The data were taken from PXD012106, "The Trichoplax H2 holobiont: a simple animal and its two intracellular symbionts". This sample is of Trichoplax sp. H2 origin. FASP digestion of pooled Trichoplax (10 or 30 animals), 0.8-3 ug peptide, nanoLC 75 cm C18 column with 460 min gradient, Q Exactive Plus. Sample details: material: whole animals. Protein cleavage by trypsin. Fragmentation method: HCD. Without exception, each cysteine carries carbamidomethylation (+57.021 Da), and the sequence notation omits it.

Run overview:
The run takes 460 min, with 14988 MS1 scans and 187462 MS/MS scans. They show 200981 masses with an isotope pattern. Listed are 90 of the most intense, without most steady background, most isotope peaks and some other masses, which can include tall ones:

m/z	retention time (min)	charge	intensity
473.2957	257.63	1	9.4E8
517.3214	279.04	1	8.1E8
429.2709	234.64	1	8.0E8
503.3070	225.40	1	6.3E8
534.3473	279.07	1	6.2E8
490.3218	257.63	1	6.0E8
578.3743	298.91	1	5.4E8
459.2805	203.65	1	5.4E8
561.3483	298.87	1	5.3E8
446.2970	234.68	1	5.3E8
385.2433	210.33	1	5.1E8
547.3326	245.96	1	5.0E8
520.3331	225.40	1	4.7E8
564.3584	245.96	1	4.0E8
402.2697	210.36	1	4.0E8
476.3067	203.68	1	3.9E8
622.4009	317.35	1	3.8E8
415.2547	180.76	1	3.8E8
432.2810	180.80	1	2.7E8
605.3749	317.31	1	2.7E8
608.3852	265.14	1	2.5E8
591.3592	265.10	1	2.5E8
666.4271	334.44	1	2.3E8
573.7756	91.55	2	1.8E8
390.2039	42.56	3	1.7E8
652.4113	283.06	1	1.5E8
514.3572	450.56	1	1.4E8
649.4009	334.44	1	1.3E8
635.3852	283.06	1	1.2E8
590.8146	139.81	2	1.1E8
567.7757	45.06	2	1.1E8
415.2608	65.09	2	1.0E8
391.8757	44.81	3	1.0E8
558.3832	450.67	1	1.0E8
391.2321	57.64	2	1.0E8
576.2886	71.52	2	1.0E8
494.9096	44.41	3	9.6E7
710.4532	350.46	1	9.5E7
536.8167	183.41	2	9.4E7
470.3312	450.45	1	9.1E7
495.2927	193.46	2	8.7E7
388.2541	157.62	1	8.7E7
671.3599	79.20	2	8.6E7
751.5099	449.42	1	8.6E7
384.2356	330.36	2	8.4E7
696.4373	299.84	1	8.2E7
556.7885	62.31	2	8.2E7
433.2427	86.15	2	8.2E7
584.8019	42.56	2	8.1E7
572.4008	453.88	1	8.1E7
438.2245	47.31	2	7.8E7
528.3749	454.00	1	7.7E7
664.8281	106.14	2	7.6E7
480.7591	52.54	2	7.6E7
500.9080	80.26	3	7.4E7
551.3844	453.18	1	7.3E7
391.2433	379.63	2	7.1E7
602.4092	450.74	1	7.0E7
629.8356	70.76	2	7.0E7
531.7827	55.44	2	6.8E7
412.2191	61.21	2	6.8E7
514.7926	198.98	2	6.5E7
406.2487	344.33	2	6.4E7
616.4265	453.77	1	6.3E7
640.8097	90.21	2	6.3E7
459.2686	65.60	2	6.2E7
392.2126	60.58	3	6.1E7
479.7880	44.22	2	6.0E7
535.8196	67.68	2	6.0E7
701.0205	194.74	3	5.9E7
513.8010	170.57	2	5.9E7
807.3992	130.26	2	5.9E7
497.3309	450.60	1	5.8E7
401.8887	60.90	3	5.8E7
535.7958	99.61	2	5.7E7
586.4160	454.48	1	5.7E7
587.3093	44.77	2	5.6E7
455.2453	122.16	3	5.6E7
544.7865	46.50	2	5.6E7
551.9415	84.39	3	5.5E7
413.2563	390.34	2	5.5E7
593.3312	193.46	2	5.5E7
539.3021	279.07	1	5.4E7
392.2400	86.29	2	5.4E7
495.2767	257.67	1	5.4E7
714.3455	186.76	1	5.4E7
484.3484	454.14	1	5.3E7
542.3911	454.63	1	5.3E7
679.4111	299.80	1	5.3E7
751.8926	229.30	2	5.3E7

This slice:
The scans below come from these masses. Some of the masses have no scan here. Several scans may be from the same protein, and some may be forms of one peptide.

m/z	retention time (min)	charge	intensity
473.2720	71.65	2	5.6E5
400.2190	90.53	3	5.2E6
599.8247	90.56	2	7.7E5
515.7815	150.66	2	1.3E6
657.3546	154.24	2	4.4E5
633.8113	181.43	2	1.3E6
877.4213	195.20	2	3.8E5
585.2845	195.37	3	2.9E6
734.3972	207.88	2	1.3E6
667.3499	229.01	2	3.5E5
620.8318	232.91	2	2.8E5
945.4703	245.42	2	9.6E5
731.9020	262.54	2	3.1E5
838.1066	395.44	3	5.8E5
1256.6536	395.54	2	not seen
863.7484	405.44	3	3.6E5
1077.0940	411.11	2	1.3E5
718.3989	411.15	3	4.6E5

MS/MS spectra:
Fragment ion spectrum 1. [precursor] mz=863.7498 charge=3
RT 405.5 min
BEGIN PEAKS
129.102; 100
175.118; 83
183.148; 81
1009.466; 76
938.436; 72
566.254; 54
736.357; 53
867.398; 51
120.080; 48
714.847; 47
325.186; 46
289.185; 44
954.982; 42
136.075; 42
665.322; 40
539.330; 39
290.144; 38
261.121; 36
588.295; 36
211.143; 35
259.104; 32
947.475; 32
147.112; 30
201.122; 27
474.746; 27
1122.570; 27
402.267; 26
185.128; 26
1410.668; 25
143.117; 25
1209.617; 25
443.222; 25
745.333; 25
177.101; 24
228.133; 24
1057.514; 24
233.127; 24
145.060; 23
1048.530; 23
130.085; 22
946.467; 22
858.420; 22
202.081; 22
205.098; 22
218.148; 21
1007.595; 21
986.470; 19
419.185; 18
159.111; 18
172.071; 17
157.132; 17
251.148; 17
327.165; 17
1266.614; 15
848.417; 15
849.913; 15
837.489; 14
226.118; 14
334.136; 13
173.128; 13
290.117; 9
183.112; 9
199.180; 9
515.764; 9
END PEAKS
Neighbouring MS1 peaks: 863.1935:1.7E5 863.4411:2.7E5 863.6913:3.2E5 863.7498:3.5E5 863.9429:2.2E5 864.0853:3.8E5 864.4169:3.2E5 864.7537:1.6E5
Fragment matches: y1 +R (175.12), y2 +D (290.14), y3 +E (419.19), y4 +F (566.25), y5 +V (665.32), y6 +A (736.36), y7 +M (867.40), y8 +A (938.44), y9 +A (1009.47), y10 +L (1122.57), y12 +GS (1266.61), y14 +GS (1410.67), b2 +GS (145.06), b6 (588.30), b8 +PY (848.42), b9 +V (947.48), b10 +T (1048.53), b10-H2O++ (515.76), LA-CO internal (157.13), VT-CO internal (173.13), VT-H2O internal (183.11), LP-CO internal (183.15), LA internal (185.13), VT internal (201.12), GSG internal (202.08), LP internal (211.14), PY-CO internal (233.13), PY internal (261.12), TMG internal (290.12), immonium F (120.08), immonium Y (136.08)
Matches:
* GSSDKLPYVTMGSGSLAAMAVFEDR (high)

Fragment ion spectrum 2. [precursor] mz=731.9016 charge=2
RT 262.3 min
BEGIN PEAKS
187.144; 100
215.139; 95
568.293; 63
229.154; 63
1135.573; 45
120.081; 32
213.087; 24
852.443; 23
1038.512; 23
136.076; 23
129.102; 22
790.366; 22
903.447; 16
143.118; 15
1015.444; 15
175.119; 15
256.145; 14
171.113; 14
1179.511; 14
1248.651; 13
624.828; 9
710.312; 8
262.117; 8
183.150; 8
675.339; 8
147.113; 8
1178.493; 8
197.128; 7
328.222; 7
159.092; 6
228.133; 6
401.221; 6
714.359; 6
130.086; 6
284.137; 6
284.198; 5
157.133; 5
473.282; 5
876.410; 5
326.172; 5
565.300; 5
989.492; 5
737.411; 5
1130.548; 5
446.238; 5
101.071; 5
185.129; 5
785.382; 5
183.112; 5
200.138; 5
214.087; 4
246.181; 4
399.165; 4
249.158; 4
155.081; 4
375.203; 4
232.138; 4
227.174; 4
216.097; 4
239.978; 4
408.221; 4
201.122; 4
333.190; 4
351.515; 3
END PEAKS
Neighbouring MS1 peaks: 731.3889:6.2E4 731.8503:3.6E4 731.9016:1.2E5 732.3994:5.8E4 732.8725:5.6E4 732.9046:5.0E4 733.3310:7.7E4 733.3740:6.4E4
Fragment matches: y1 +K (147.11), y2 +V (246.18), y6 (737.41), y7 +D (852.44), y8 +W (1038.51), y9 +P (1135.57), y9++ (568.29), y10 +L (1248.65), y10++ (624.83), b2 +TI (215.14), b3 +L (328.22), y1-H2O (129.10), y1-NH3 (130.09), y2-NH3 (229.15), b2-H2O (197.13), a2 (187.14), TV-H2O internal (183.11), TV internal (201.12), IL internal (227.17), PW-CO internal (256.15), PW internal (284.14), PWD internal (399.17), immonium Q (101.07), immonium Y (136.08), immonium W (159.09)
Matches:
* TILPWDYQTVVK (high)

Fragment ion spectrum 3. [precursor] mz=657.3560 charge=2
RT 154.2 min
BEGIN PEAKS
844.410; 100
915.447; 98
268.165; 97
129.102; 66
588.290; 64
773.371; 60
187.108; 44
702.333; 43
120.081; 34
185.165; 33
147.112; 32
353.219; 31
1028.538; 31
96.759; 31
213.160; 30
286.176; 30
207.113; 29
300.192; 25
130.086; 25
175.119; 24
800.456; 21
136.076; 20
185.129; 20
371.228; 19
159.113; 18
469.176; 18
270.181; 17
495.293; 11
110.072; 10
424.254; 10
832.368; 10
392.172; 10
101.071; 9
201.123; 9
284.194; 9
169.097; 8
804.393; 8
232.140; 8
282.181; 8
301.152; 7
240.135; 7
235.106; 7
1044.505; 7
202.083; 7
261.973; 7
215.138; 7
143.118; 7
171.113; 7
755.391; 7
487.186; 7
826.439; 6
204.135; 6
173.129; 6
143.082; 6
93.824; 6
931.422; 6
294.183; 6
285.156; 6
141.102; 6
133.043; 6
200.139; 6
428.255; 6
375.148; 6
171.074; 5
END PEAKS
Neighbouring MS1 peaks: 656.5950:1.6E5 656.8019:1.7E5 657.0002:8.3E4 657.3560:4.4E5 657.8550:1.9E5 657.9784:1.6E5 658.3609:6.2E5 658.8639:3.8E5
Fragment matches: y1 +R (175.12), y2 +G (232.14), y3 +C (392.17), y5 +PV (588.29), y6 +N (702.33), y7 +A (773.37), y8 +A (844.41), y9 +A (915.45), y10 +L (1028.54), b2 +VS (187.11), b3 +V (286.18), y3-NH3 (375.15), b2-H2O (169.10), b3-H2O (268.17), a2 (159.11), AA internal (143.08), LA internal (185.13), VL-CO internal (185.17), VL internal (213.16), SVL-H2O internal (282.18), SVL internal (300.19), SVLA internal (371.23), immonium C(cam) (133.04)
Matches:
* VSVLAAANPVCGR (high)

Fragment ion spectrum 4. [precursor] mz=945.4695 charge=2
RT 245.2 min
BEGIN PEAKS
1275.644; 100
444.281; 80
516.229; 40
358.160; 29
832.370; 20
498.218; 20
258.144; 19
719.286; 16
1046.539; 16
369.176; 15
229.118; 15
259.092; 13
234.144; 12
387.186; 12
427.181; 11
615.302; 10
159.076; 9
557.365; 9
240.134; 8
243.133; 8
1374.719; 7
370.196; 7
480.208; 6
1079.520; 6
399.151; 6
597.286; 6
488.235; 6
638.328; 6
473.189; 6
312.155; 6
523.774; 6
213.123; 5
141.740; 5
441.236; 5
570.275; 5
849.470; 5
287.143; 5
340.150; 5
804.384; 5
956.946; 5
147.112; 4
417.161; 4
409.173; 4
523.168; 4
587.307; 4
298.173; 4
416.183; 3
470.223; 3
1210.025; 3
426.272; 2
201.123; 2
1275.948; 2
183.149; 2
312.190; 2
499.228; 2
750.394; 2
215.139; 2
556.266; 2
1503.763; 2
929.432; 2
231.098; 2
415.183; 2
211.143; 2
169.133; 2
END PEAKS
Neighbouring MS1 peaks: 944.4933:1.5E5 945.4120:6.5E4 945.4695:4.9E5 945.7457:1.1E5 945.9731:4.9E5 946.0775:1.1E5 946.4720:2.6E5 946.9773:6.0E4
Fragment matches: y1 +K (147.11), y2 +S (234.14), y4 +PL (444.28), y5 +I (557.37), y7 +YE (849.47), y9 +DD (1079.52), y11 +PV (1275.64), y11++ (638.33), y12 +V (1374.72), y13 +E (1503.76), b2 +SA (159.08), b3 +V (258.14), b4 +E (387.19), b5 +E (516.23), b6 +V (615.30), y4-H2O (426.27), b3-H2O (240.13), b4-H2O (369.18), b5-H2O (498.22), b6-H2O (597.29), a5 (488.24), a6 (587.31), IP-CO internal (183.15), LS internal (201.12), IP internal (211.14), EI-CO internal (215.14), VE internal (229.12), EE-CO internal (231.10), EI internal (243.13), EE internal (259.09), PLS internal (298.17), PVD internal (312.16), VEE-H2O internal (340.15), VEE internal (358.16), PVDD internal (427.18), DDYE internal (523.17), PVDDYE internal (719.29)
Matches:
* SAVEEVPVDDYEIPLSK (high)

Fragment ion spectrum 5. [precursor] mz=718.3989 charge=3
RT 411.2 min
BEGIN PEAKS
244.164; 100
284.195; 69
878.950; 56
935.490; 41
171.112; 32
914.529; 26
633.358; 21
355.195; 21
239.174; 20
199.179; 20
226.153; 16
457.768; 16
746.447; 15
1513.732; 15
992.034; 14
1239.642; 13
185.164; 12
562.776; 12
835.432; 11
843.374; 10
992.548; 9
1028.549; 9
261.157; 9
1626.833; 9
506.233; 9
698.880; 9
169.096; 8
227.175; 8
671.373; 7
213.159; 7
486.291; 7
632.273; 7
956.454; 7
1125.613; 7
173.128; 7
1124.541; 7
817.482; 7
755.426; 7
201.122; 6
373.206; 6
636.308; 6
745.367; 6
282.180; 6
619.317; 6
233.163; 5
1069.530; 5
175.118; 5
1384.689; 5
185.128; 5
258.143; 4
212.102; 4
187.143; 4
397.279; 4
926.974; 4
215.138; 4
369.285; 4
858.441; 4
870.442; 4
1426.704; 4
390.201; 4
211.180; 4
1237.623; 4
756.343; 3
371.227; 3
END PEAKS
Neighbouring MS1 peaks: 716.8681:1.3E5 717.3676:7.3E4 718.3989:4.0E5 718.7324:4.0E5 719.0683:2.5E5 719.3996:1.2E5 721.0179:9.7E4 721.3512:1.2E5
Fragment matches: y2 +PK (244.16), y3 +E (373.21), y4 +L (486.29), y5 +F (633.36), y6 +I (746.45), y7 +A (817.48), y8 +P (914.53), y8++ (457.77), y12++ (698.88), y13++ +I (755.43), y14++ +C (835.43), y15++ +S (878.95), y16++ +L (935.49), y17++ +L (992.03), b2 +GL (171.11), b3 +L (284.20), b4 +L (397.28), b9 (1028.55), b11 +PN (1239.64), y2-H2O (226.15), y3-H2O (355.20), y15-NH3++ (870.44), y16-NH3++ (926.97), a4 (369.29), PA internal (169.10), LS-CO internal (173.13), AI internal (185.13), LL-CO internal (199.18), LS internal (201.12), PN internal (212.10), LL internal (227.18), IF-CO internal (233.16), IF internal (261.16), PAI internal (282.18), FLE internal (390.20), PAIFLE internal (671.37)
Matches:
* GLLLSCIRDPNPAIFLEPK (high)

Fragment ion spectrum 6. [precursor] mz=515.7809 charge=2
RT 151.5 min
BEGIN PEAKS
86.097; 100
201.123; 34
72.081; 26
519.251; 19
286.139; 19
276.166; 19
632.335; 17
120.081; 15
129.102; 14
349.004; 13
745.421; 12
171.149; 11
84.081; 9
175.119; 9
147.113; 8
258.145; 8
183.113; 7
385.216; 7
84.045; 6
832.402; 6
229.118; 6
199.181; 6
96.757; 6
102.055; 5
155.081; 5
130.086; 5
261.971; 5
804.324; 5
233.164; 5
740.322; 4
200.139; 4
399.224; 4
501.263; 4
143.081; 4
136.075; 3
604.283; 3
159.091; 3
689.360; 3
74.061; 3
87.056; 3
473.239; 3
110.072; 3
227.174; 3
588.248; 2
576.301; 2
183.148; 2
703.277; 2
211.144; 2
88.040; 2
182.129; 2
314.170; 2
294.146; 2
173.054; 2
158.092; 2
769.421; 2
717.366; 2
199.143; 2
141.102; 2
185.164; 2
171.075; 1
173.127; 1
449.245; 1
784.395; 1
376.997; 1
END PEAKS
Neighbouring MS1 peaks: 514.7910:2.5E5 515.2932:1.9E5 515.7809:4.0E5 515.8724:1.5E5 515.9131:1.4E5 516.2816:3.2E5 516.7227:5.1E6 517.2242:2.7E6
Fragment matches: y1 +R (175.12), y2 +T (276.17), y5 +GAD (519.25), y6 +L (632.34), y7 +I (745.42), b2 +DG (173.05), b3 +I (286.14), b4 +I (399.22), y1-NH3 (158.09), a1 (88.04), a3 (258.15), II-CO internal (199.18), II internal (227.17), immonium T (74.06), immonium L/I (86.10)
Matches:
* DGIILGADTR (high)

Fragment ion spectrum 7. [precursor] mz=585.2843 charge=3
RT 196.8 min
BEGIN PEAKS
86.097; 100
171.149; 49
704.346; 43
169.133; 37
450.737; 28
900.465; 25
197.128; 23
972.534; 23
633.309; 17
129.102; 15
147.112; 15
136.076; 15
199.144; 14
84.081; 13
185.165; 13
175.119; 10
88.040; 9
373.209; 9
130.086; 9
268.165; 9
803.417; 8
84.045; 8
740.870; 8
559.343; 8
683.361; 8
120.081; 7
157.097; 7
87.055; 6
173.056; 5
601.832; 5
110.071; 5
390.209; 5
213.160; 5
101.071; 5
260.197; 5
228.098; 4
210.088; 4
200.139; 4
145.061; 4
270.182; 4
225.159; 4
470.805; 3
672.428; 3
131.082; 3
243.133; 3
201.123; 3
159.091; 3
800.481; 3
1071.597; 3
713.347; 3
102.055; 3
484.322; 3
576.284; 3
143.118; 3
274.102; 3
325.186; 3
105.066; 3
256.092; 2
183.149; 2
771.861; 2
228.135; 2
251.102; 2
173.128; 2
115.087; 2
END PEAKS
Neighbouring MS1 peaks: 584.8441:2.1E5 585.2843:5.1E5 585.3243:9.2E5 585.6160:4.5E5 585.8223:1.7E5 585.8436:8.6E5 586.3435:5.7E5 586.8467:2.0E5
Fragment matches: y1 +K (147.11), y2 +I (260.20), y10++ (601.83), y11++ +Y (683.36), y12++ +D (740.87), b2 +DG (173.06), b3 +T (274.10), y1-H2O (129.10), y1-NH3 (130.09), b3-H2O (256.09), a1 (88.04), a2 (145.06), immonium E-H2O (84.05), immonium K-NH3 (84.08), immonium L/I (86.10), immonium N (87.06), immonium E (102.06), immonium F (120.08), immonium Y (136.08)
Matches:
* DGTDYIRPFDEANIK (fairly high)

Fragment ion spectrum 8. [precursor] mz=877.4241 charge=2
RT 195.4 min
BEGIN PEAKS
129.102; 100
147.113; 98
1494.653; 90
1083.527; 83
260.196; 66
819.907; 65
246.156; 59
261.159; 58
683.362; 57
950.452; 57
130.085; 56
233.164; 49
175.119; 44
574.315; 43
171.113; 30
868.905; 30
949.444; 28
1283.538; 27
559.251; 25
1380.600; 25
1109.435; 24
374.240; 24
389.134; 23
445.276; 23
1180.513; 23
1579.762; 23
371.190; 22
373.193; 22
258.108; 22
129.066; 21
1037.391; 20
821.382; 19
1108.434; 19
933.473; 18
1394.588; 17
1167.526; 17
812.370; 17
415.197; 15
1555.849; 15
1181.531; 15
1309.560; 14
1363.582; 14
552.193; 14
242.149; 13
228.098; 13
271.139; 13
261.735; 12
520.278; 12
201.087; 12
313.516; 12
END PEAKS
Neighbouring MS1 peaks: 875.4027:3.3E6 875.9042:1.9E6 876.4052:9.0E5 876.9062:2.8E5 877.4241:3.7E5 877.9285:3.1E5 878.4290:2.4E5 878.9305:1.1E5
The same neutral mass as scan 7, at another charge. The peaks in common include that scan's y1, y2 and y11++.
Fragment matches: y1 +K (147.11), y2 +I (260.20), y3 +N (374.24), y4 +A (445.28), y5 +E (574.32), y8 +PFD (933.47), y11++ +YIR (683.36), y14++ +GTD (819.91), b4 (389.13), b5 +Y (552.19), b7 +IR (821.38), b10 +PFD (1180.51), b11 +E (1309.56), b12 +A (1380.60), b13 +N (1494.65), y1-H2O (129.10), y1-NH3 (130.09), b12-NH3 (1363.58), prec-NH3++ (868.91), EA internal (201.09)
Matches:
* DGTDYIRPFDEANIK (high)

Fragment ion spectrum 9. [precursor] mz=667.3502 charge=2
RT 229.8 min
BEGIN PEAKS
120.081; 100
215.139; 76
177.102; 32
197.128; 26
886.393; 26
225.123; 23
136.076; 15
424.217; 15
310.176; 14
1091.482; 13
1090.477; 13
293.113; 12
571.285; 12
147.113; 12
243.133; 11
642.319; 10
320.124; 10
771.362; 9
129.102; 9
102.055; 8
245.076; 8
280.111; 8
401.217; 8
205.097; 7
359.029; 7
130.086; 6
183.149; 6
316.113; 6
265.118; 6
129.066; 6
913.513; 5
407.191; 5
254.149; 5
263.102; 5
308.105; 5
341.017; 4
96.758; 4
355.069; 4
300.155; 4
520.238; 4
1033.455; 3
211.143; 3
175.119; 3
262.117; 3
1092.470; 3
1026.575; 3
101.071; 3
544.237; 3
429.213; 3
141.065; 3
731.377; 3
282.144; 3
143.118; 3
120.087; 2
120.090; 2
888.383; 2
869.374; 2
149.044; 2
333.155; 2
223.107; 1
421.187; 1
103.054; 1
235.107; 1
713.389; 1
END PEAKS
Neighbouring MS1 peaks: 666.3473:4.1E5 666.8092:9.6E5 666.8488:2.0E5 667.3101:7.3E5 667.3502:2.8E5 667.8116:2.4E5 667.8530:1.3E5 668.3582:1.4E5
Fragment matches: y1 +R (175.12), y6 (713.39), y8 +SL (913.51), y9 +L (1026.58), b2 +CF (308.11), b3 +L (421.19), a2 (280.11), immonium Q (101.07), immonium E (102.06), immonium F (120.08)
Matches:
* CFLSLEAPIQR (fairly high)
Likely co-fragmented peptide: ELGFDEAFNYK (2+), giving y1 (147.11), b2 (243.13), b3 (300.16), y2 (310.18), y3 (424.22), y4 (571.29), y5 (642.32), y6 (771.36), y7 (886.39), y8 (1033.46), y9 (1090.48)

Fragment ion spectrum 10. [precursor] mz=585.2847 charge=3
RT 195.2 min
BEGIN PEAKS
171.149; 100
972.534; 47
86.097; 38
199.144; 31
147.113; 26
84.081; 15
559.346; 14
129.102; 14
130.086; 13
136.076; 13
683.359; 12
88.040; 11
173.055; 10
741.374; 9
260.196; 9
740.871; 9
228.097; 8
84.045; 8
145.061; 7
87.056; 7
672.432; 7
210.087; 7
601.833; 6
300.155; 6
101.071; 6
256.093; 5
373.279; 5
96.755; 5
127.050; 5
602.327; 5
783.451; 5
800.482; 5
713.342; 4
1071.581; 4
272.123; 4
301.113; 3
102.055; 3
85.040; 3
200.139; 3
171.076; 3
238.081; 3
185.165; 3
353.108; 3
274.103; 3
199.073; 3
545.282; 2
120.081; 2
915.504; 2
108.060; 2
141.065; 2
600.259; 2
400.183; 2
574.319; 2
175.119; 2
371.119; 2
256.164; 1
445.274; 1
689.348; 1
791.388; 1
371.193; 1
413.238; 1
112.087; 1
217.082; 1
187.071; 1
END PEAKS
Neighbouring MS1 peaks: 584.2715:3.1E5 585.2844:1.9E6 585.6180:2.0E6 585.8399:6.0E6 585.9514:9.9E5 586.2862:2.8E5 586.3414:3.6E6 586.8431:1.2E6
The same precursor as scan 7, but 2 min earlier. Recurring here: scan 7's b2, b3, y1, y2, y10++, y11++ and y12++.
Fragment matches: y1 +K (147.11), y2 +I (260.20), y4 +AN (445.27), y5 +E (574.32), y6 +D (689.35), y9++ +RPF (545.28), y10++ +I (601.83), y11++ +Y (683.36), y12++ +D (740.87), y13++ +T (791.39), b2 +DG (173.06), b3 +T (274.10), y1-H2O (129.10), y1-NH3 (130.09), b3-H2O (256.09), b4-H2O (371.12), a1 (88.04), a2 (145.06), immonium E-H2O (84.05), immonium K-NH3 (84.08), immonium L/I (86.10), immonium N (87.06), immonium E (102.06), immonium R-NH3 (112.09), immonium F (120.08), immonium Y (136.08), y12++ iso1 (741.37)
Matches:
* DGTDYIRPFDEANIK (high)
Likely co-fragmented peptide: VVGDQIGELIK (2+), giving b2 (199.14), b3 (256.16), b4 (371.19), y3 (373.28), y5 (559.35), y6 (672.43), y7 (800.48), y9 (972.53)

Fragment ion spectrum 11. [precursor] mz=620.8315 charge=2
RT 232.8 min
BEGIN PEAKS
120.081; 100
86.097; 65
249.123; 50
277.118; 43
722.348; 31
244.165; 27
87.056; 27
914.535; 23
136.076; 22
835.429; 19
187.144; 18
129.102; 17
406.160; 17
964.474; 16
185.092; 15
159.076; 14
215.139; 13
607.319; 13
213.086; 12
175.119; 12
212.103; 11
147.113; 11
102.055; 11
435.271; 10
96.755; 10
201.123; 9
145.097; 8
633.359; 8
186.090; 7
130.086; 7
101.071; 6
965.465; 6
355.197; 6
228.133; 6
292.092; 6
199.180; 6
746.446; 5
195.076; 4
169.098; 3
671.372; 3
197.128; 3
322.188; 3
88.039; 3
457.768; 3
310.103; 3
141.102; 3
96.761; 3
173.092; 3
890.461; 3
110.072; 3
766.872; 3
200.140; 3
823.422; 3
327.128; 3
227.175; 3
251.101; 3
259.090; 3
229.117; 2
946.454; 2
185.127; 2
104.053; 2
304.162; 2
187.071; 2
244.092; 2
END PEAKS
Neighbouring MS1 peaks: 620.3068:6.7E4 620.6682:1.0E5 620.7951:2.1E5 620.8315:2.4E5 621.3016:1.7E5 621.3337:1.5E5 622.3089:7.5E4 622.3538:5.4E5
Compared with scan 5, the neutral mass is about 912.53 Da lighter. Shared peaks include that scan's y2, y5, y6, y8 and y8++.
Fragment matches: y1 +K (147.11), y2 +P (244.17), y5 +FLE (633.36), y6 +I (746.45), y8 +PA (914.54), y8++ (457.77), b2 +DP (213.09), b3 +N (327.13), y1-H2O (129.10), y1-NH3 (130.09), y3-H2O (355.20), b2-H2O (195.08), b3-NH3 (310.10), a1 (88.04), a2 (185.09), PAIFLE internal (671.37), immonium L/I (86.10), immonium N (87.06), immonium E (102.06), immonium F (120.08)
Matches:
* DPNPAIFLEPK (high)

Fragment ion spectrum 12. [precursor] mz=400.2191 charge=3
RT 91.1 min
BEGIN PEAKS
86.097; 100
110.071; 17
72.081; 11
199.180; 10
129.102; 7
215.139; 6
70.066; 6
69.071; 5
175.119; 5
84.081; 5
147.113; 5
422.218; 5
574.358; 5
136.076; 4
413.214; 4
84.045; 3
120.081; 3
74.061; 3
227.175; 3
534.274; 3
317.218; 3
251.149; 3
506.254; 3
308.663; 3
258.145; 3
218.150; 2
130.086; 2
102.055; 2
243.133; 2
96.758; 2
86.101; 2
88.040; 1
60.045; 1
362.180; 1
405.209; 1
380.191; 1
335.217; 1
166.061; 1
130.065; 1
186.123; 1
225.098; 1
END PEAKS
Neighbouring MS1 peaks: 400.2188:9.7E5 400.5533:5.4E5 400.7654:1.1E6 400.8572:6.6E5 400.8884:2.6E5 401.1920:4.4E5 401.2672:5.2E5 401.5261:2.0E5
Fragment matches: y1 +R (175.12), y3 +TE (405.21), y4 +T (506.25), y7++ +HSL (422.22), b2 +IE (243.13), y7-H2O++ (413.21), y9-H2O++ (534.27), a2 (215.14), HS internal (225.10), LH internal (251.15), ELH-H2O internal (362.18), ELH internal (380.19), immonium S (60.05), immonium T (74.06), immonium E-H2O (84.05), immonium L/I (86.10), immonium E (102.06), immonium H (110.07)
Matches:
* IELHSLTTER (high)

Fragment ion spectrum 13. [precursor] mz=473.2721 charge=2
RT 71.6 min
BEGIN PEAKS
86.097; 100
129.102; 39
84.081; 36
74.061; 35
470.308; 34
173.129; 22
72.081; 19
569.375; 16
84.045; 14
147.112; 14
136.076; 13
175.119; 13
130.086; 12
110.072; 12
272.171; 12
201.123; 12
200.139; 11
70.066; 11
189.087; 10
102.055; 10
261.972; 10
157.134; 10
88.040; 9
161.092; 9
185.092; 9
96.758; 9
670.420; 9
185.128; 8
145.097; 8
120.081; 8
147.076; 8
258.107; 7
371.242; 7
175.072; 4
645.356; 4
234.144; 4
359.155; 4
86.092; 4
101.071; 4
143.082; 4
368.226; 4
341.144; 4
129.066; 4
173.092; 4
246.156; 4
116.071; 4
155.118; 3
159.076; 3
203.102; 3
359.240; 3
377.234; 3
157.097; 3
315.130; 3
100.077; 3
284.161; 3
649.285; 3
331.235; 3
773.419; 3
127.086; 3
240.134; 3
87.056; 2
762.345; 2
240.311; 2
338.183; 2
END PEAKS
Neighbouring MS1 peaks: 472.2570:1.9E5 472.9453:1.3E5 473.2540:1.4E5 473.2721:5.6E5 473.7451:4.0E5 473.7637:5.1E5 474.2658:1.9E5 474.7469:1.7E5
Fragment matches: y1 +R (175.12), y2 +P (272.17), y3 +V (371.24), y4 +V (470.31), y5 +V (569.38), y6 +T (670.42), b2 +SS (175.07), y7-H2O++ (377.23), b3-H2O (258.11), b4-H2O (359.16), a2 (147.08), immonium P (70.07), immonium V (72.08), immonium T (74.06)
Matches:
* SSTTVVVPR (high)

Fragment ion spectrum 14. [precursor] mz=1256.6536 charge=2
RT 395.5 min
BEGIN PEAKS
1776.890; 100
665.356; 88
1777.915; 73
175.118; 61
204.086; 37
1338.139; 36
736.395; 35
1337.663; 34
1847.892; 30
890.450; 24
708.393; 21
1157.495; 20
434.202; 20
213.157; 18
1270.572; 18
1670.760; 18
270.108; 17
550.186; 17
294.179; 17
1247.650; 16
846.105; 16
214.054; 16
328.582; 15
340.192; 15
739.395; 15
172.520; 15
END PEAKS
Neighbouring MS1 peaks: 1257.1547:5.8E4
Fragment matches: y1 +R (175.12), y17 (1776.89), b2 +LV (213.16), b6 (665.36), b7 +A (736.40), b18++ (890.45), a7 (708.39), prec-H2O++ (1247.65)
Matches:
* LVVSHEAPITSGFGAEIASTIQER (low)

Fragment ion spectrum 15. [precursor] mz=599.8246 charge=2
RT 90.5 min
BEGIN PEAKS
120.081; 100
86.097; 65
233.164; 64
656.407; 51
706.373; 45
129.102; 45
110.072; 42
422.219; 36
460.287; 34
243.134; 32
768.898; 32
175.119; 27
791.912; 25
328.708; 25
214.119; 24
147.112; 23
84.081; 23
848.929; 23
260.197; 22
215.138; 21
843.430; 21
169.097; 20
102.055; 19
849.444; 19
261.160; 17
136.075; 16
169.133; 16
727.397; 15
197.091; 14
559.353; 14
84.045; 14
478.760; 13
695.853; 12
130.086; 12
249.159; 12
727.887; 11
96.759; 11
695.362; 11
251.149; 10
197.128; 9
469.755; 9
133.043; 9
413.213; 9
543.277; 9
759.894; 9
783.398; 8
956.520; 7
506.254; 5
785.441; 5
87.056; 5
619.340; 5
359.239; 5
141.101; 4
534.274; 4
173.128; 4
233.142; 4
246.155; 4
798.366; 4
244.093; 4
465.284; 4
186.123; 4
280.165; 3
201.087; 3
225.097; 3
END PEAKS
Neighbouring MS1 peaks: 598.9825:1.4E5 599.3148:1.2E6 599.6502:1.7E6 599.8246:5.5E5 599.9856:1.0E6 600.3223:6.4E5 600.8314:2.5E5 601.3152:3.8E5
The same neutral mass as scan 12, at another charge. Recurring here: that scan's b2, y1, y4 and y7++.
Fragment matches: y1 +R (175.12), y4 +TTE (506.25), y5 +L (619.34), y6 +S (706.37), y7 +H (843.43), y7++ (422.22), y8 +L (956.52), y8++ (478.76), y9++ +E (543.28), b2 +IE (243.13), y7-H2O++ (413.21), y8-H2O++ (469.76), y9-H2O++ (534.27), a2 (215.14), immonium E-H2O (84.05), immonium L/I (86.10), immonium E (102.06), immonium H (110.07)
Matches:
* IELHSLTTER (high)
Likely co-fragmented peptide: VNETNREPAEPVTLAR (3+), giving b2 (214.12), y2 (246.16), y3 (359.24), y4 (460.29), y5 (559.35), y6 (656.41)

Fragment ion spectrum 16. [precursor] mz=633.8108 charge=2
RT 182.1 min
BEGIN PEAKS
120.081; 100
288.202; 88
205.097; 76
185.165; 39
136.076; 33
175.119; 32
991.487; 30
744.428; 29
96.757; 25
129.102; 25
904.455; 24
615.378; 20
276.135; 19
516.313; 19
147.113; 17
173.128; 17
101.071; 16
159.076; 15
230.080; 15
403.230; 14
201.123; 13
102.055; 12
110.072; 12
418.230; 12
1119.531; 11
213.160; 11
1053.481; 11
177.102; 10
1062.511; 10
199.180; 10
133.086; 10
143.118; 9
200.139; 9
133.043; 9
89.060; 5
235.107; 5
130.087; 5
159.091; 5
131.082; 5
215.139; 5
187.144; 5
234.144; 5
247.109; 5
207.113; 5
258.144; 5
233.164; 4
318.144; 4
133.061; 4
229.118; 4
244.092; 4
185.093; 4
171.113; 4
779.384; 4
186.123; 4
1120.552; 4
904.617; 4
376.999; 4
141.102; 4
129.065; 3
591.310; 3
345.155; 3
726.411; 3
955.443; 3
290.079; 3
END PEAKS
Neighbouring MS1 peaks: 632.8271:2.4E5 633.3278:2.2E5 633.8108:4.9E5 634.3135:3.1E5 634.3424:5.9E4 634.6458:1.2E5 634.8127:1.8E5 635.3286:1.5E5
Fragment matches: y1 +R (175.12), y2 +L (288.20), y3 +D (403.23), y4 +I (516.31), y5 +V (615.38), y6 +E (744.43), y7 +C (904.46), y8 +S (991.49), b2 +FG (205.10), b3 +A (276.14), y6-H2O (726.41), b4-H2O (345.16), a2 (177.10), GA-CO internal (101.07), GA internal (129.07), AS-CO internal (131.08), AS internal (159.08), VI-CO internal (185.17), EV-CO internal (201.12), VI internal (213.16), EV internal (229.12), CE internal (290.08), immonium E (102.06), immonium F (120.08), immonium C(cam) (133.04)
Matches:
* FGASCEVIDLR (high)

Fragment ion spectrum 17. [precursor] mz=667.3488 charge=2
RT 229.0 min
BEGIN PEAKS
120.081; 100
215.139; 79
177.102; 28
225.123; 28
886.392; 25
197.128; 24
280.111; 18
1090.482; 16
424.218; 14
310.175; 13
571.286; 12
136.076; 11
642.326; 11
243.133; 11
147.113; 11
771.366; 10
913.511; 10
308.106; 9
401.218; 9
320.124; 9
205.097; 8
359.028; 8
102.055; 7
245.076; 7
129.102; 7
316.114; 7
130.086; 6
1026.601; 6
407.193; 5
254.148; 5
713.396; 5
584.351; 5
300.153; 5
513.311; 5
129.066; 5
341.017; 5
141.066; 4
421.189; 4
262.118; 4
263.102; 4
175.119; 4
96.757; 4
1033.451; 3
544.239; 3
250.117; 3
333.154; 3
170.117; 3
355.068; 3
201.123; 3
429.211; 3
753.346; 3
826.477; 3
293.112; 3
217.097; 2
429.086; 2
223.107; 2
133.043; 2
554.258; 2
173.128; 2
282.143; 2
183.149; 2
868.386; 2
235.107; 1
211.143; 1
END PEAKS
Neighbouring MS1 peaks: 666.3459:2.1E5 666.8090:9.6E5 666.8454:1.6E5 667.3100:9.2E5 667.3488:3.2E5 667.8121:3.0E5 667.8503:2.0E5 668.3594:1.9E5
The same precursor as scan 9. Shared peaks include that scan's b2, b3, y1, y6 and y8.
Fragment matches: y1 +R (175.12), y4 +PIQ (513.31), y5 +A (584.35), y6 +E (713.40), y7 +L (826.48), y8 +S (913.51), y9 +L (1026.60), b2 +CF (308.11), b3 +L (421.19), a1 (133.04), a2 (280.11), immonium E (102.06), immonium F (120.08)
Matches:
* CFLSLEAPIQR (high)
Likely co-fragmented peptide: ELGFDEAFNYK (2+), giving y1 (147.11), b2 (243.13), b3 (300.15), y2 (310.18), y3 (424.22), y4 (571.29), y5 (642.33), y6 (771.37), y7 (886.39), y9 (1090.48)

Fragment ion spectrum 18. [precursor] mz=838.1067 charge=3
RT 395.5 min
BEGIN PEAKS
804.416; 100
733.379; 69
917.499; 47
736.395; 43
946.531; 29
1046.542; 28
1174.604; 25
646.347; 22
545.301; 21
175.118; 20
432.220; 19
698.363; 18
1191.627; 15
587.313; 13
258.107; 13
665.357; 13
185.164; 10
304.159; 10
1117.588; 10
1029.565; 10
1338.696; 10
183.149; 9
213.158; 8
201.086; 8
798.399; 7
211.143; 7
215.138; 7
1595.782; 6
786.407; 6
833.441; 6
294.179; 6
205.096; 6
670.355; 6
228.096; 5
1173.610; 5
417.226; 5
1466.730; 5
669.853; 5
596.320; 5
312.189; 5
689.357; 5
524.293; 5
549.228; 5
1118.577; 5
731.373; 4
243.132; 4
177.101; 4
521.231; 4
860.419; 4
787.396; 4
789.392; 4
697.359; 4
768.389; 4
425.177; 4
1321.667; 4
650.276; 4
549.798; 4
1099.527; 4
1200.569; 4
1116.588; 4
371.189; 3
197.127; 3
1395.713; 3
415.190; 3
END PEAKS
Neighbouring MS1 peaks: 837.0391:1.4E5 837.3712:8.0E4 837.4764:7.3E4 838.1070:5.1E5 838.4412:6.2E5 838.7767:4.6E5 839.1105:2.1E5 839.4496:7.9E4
Fragment matches: y1 +R (175.12), y2 +E (304.16), y3 +Q (432.22), y4 +I (545.30), y5 +T (646.35), y6 +S (733.38), y7 +A (804.42), y8 +I (917.50), y9 +E (1046.54), y10 +A (1117.59), y11 +G (1174.60), y12 +F (1321.67), b2 +LV (213.16), b6 (665.36), b7 +A (736.40), b8 +P (833.44), b8++ (417.23), b9 +I (946.53), b10++ +T (524.29), b12 +SG (1191.63), b12++ (596.32), b13 +F (1338.70), b13++ (669.85), b14 +G (1395.71), b14++ (698.36), b16 +AE (1595.78), b16++ (798.40), y3-NH3 (415.19), y7-H2O (786.41), y7-NH3 (787.40), b10-H2O (1029.57), b11-H2O (1116.59), b12-H2O (1173.61), b12-H2O++ (587.31), b14-H2O++ (689.36), b16-H2O++ (789.39), a2 (185.16), GF-CO internal (177.10), PI-CO internal (183.15), IT-H2O internal (197.13), EA internal (201.09), GF internal (205.10), PI internal (211.14), IT internal (215.14), EI internal (243.13), QE internal (258.11), PIT-H2O internal (294.18), PIT internal (312.19), IQE internal (371.19), SHEA internal (425.18), b13++ iso1 (670.36)
Matches:
* LVVSHEAPITSGFGAEIASTIQER (high)

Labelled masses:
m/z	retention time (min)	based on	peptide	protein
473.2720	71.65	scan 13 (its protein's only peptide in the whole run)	SSTTVVVPR	RRM domain-containing protein (B3RQV0) (rests on one peptide)
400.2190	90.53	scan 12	IELHSLTTER	Proteasome subunit beta (B3RNU6)
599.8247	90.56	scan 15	IELHSLTTER	Proteasome subunit beta (B3RNU6)
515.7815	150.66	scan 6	DGIILGADTR	Proteasome subunit beta (B3RNU6)
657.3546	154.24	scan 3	VSVLAAANPVCGR	MCM7
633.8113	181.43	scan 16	FGASCEVIDLR	2-oxoisovalerate dehydrogenase subunit beta, mitochondrial (B3RY61)
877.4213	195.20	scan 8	DGTDYIRPFDEANIK	Proteasome subunit beta (B3RNU6)
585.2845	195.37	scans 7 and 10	DGTDYIRPFDEANIK	Proteasome subunit beta (B3RNU6)
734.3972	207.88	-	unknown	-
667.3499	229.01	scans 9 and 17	CFLSLEAPIQR	2-oxoisovalerate dehydrogenase subunit beta, mitochondrial (B3RY61)
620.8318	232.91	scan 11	DPNPAIFLEPK	2-oxoisovalerate dehydrogenase subunit beta, mitochondrial (B3RY61)
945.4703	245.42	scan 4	SAVEEVPVDDYEIPLSK	2-oxoisovalerate dehydrogenase subunit beta, mitochondrial (B3RY61)
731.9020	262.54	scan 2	TILPWDYQTVVK	2-oxoisovalerate dehydrogenase subunit beta, mitochondrial (B3RY61)
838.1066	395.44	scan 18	LVVSHEAPITSGFGAEIASTIQER	2-oxoisovalerate dehydrogenase subunit beta, mitochondrial (B3RY61)
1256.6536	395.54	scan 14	LVVSHEAPITSGFGAEIASTIQER (uncertain)	2-oxoisovalerate dehydrogenase subunit beta, mitochondrial (B3RY61), if the peptide is right
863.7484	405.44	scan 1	GSSDKLPYVTMGSGSLAAMAVFEDR	Proteasome subunit beta (B3RNU6)
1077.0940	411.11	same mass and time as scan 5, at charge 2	GLLLSCIRDPNPAIFLEPK	2-oxoisovalerate dehydrogenase subunit beta, mitochondrial (B3RY61)
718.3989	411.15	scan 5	GLLLSCIRDPNPAIFLEPK	2-oxoisovalerate dehydrogenase subunit beta, mitochondrial (B3RY61)

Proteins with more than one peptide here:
- Scans 1, 6, 7, 8, 10, 12 and 15: 4 peptides of Proteasome subunit beta (TRIADDRAFT_21588, B3RNU6, Trichoplax adhaerens). These scans cover residues 26-35, 79-88, 133-157 and 197-211 of its 229 residues.
- Scans 2, 4, 5, 9, 11, 16, 17 and 18: 7 peptides of 2-oxoisovalerate dehydrogenase subunit beta, mitochondrial (TRIADDRAFT_25751, B3RY61, Trichoplax adhaerens). These scans cover residues 158-176, 181-197, 230-252 and 260-294 of its 327 residues. Scan 14 may belong here too.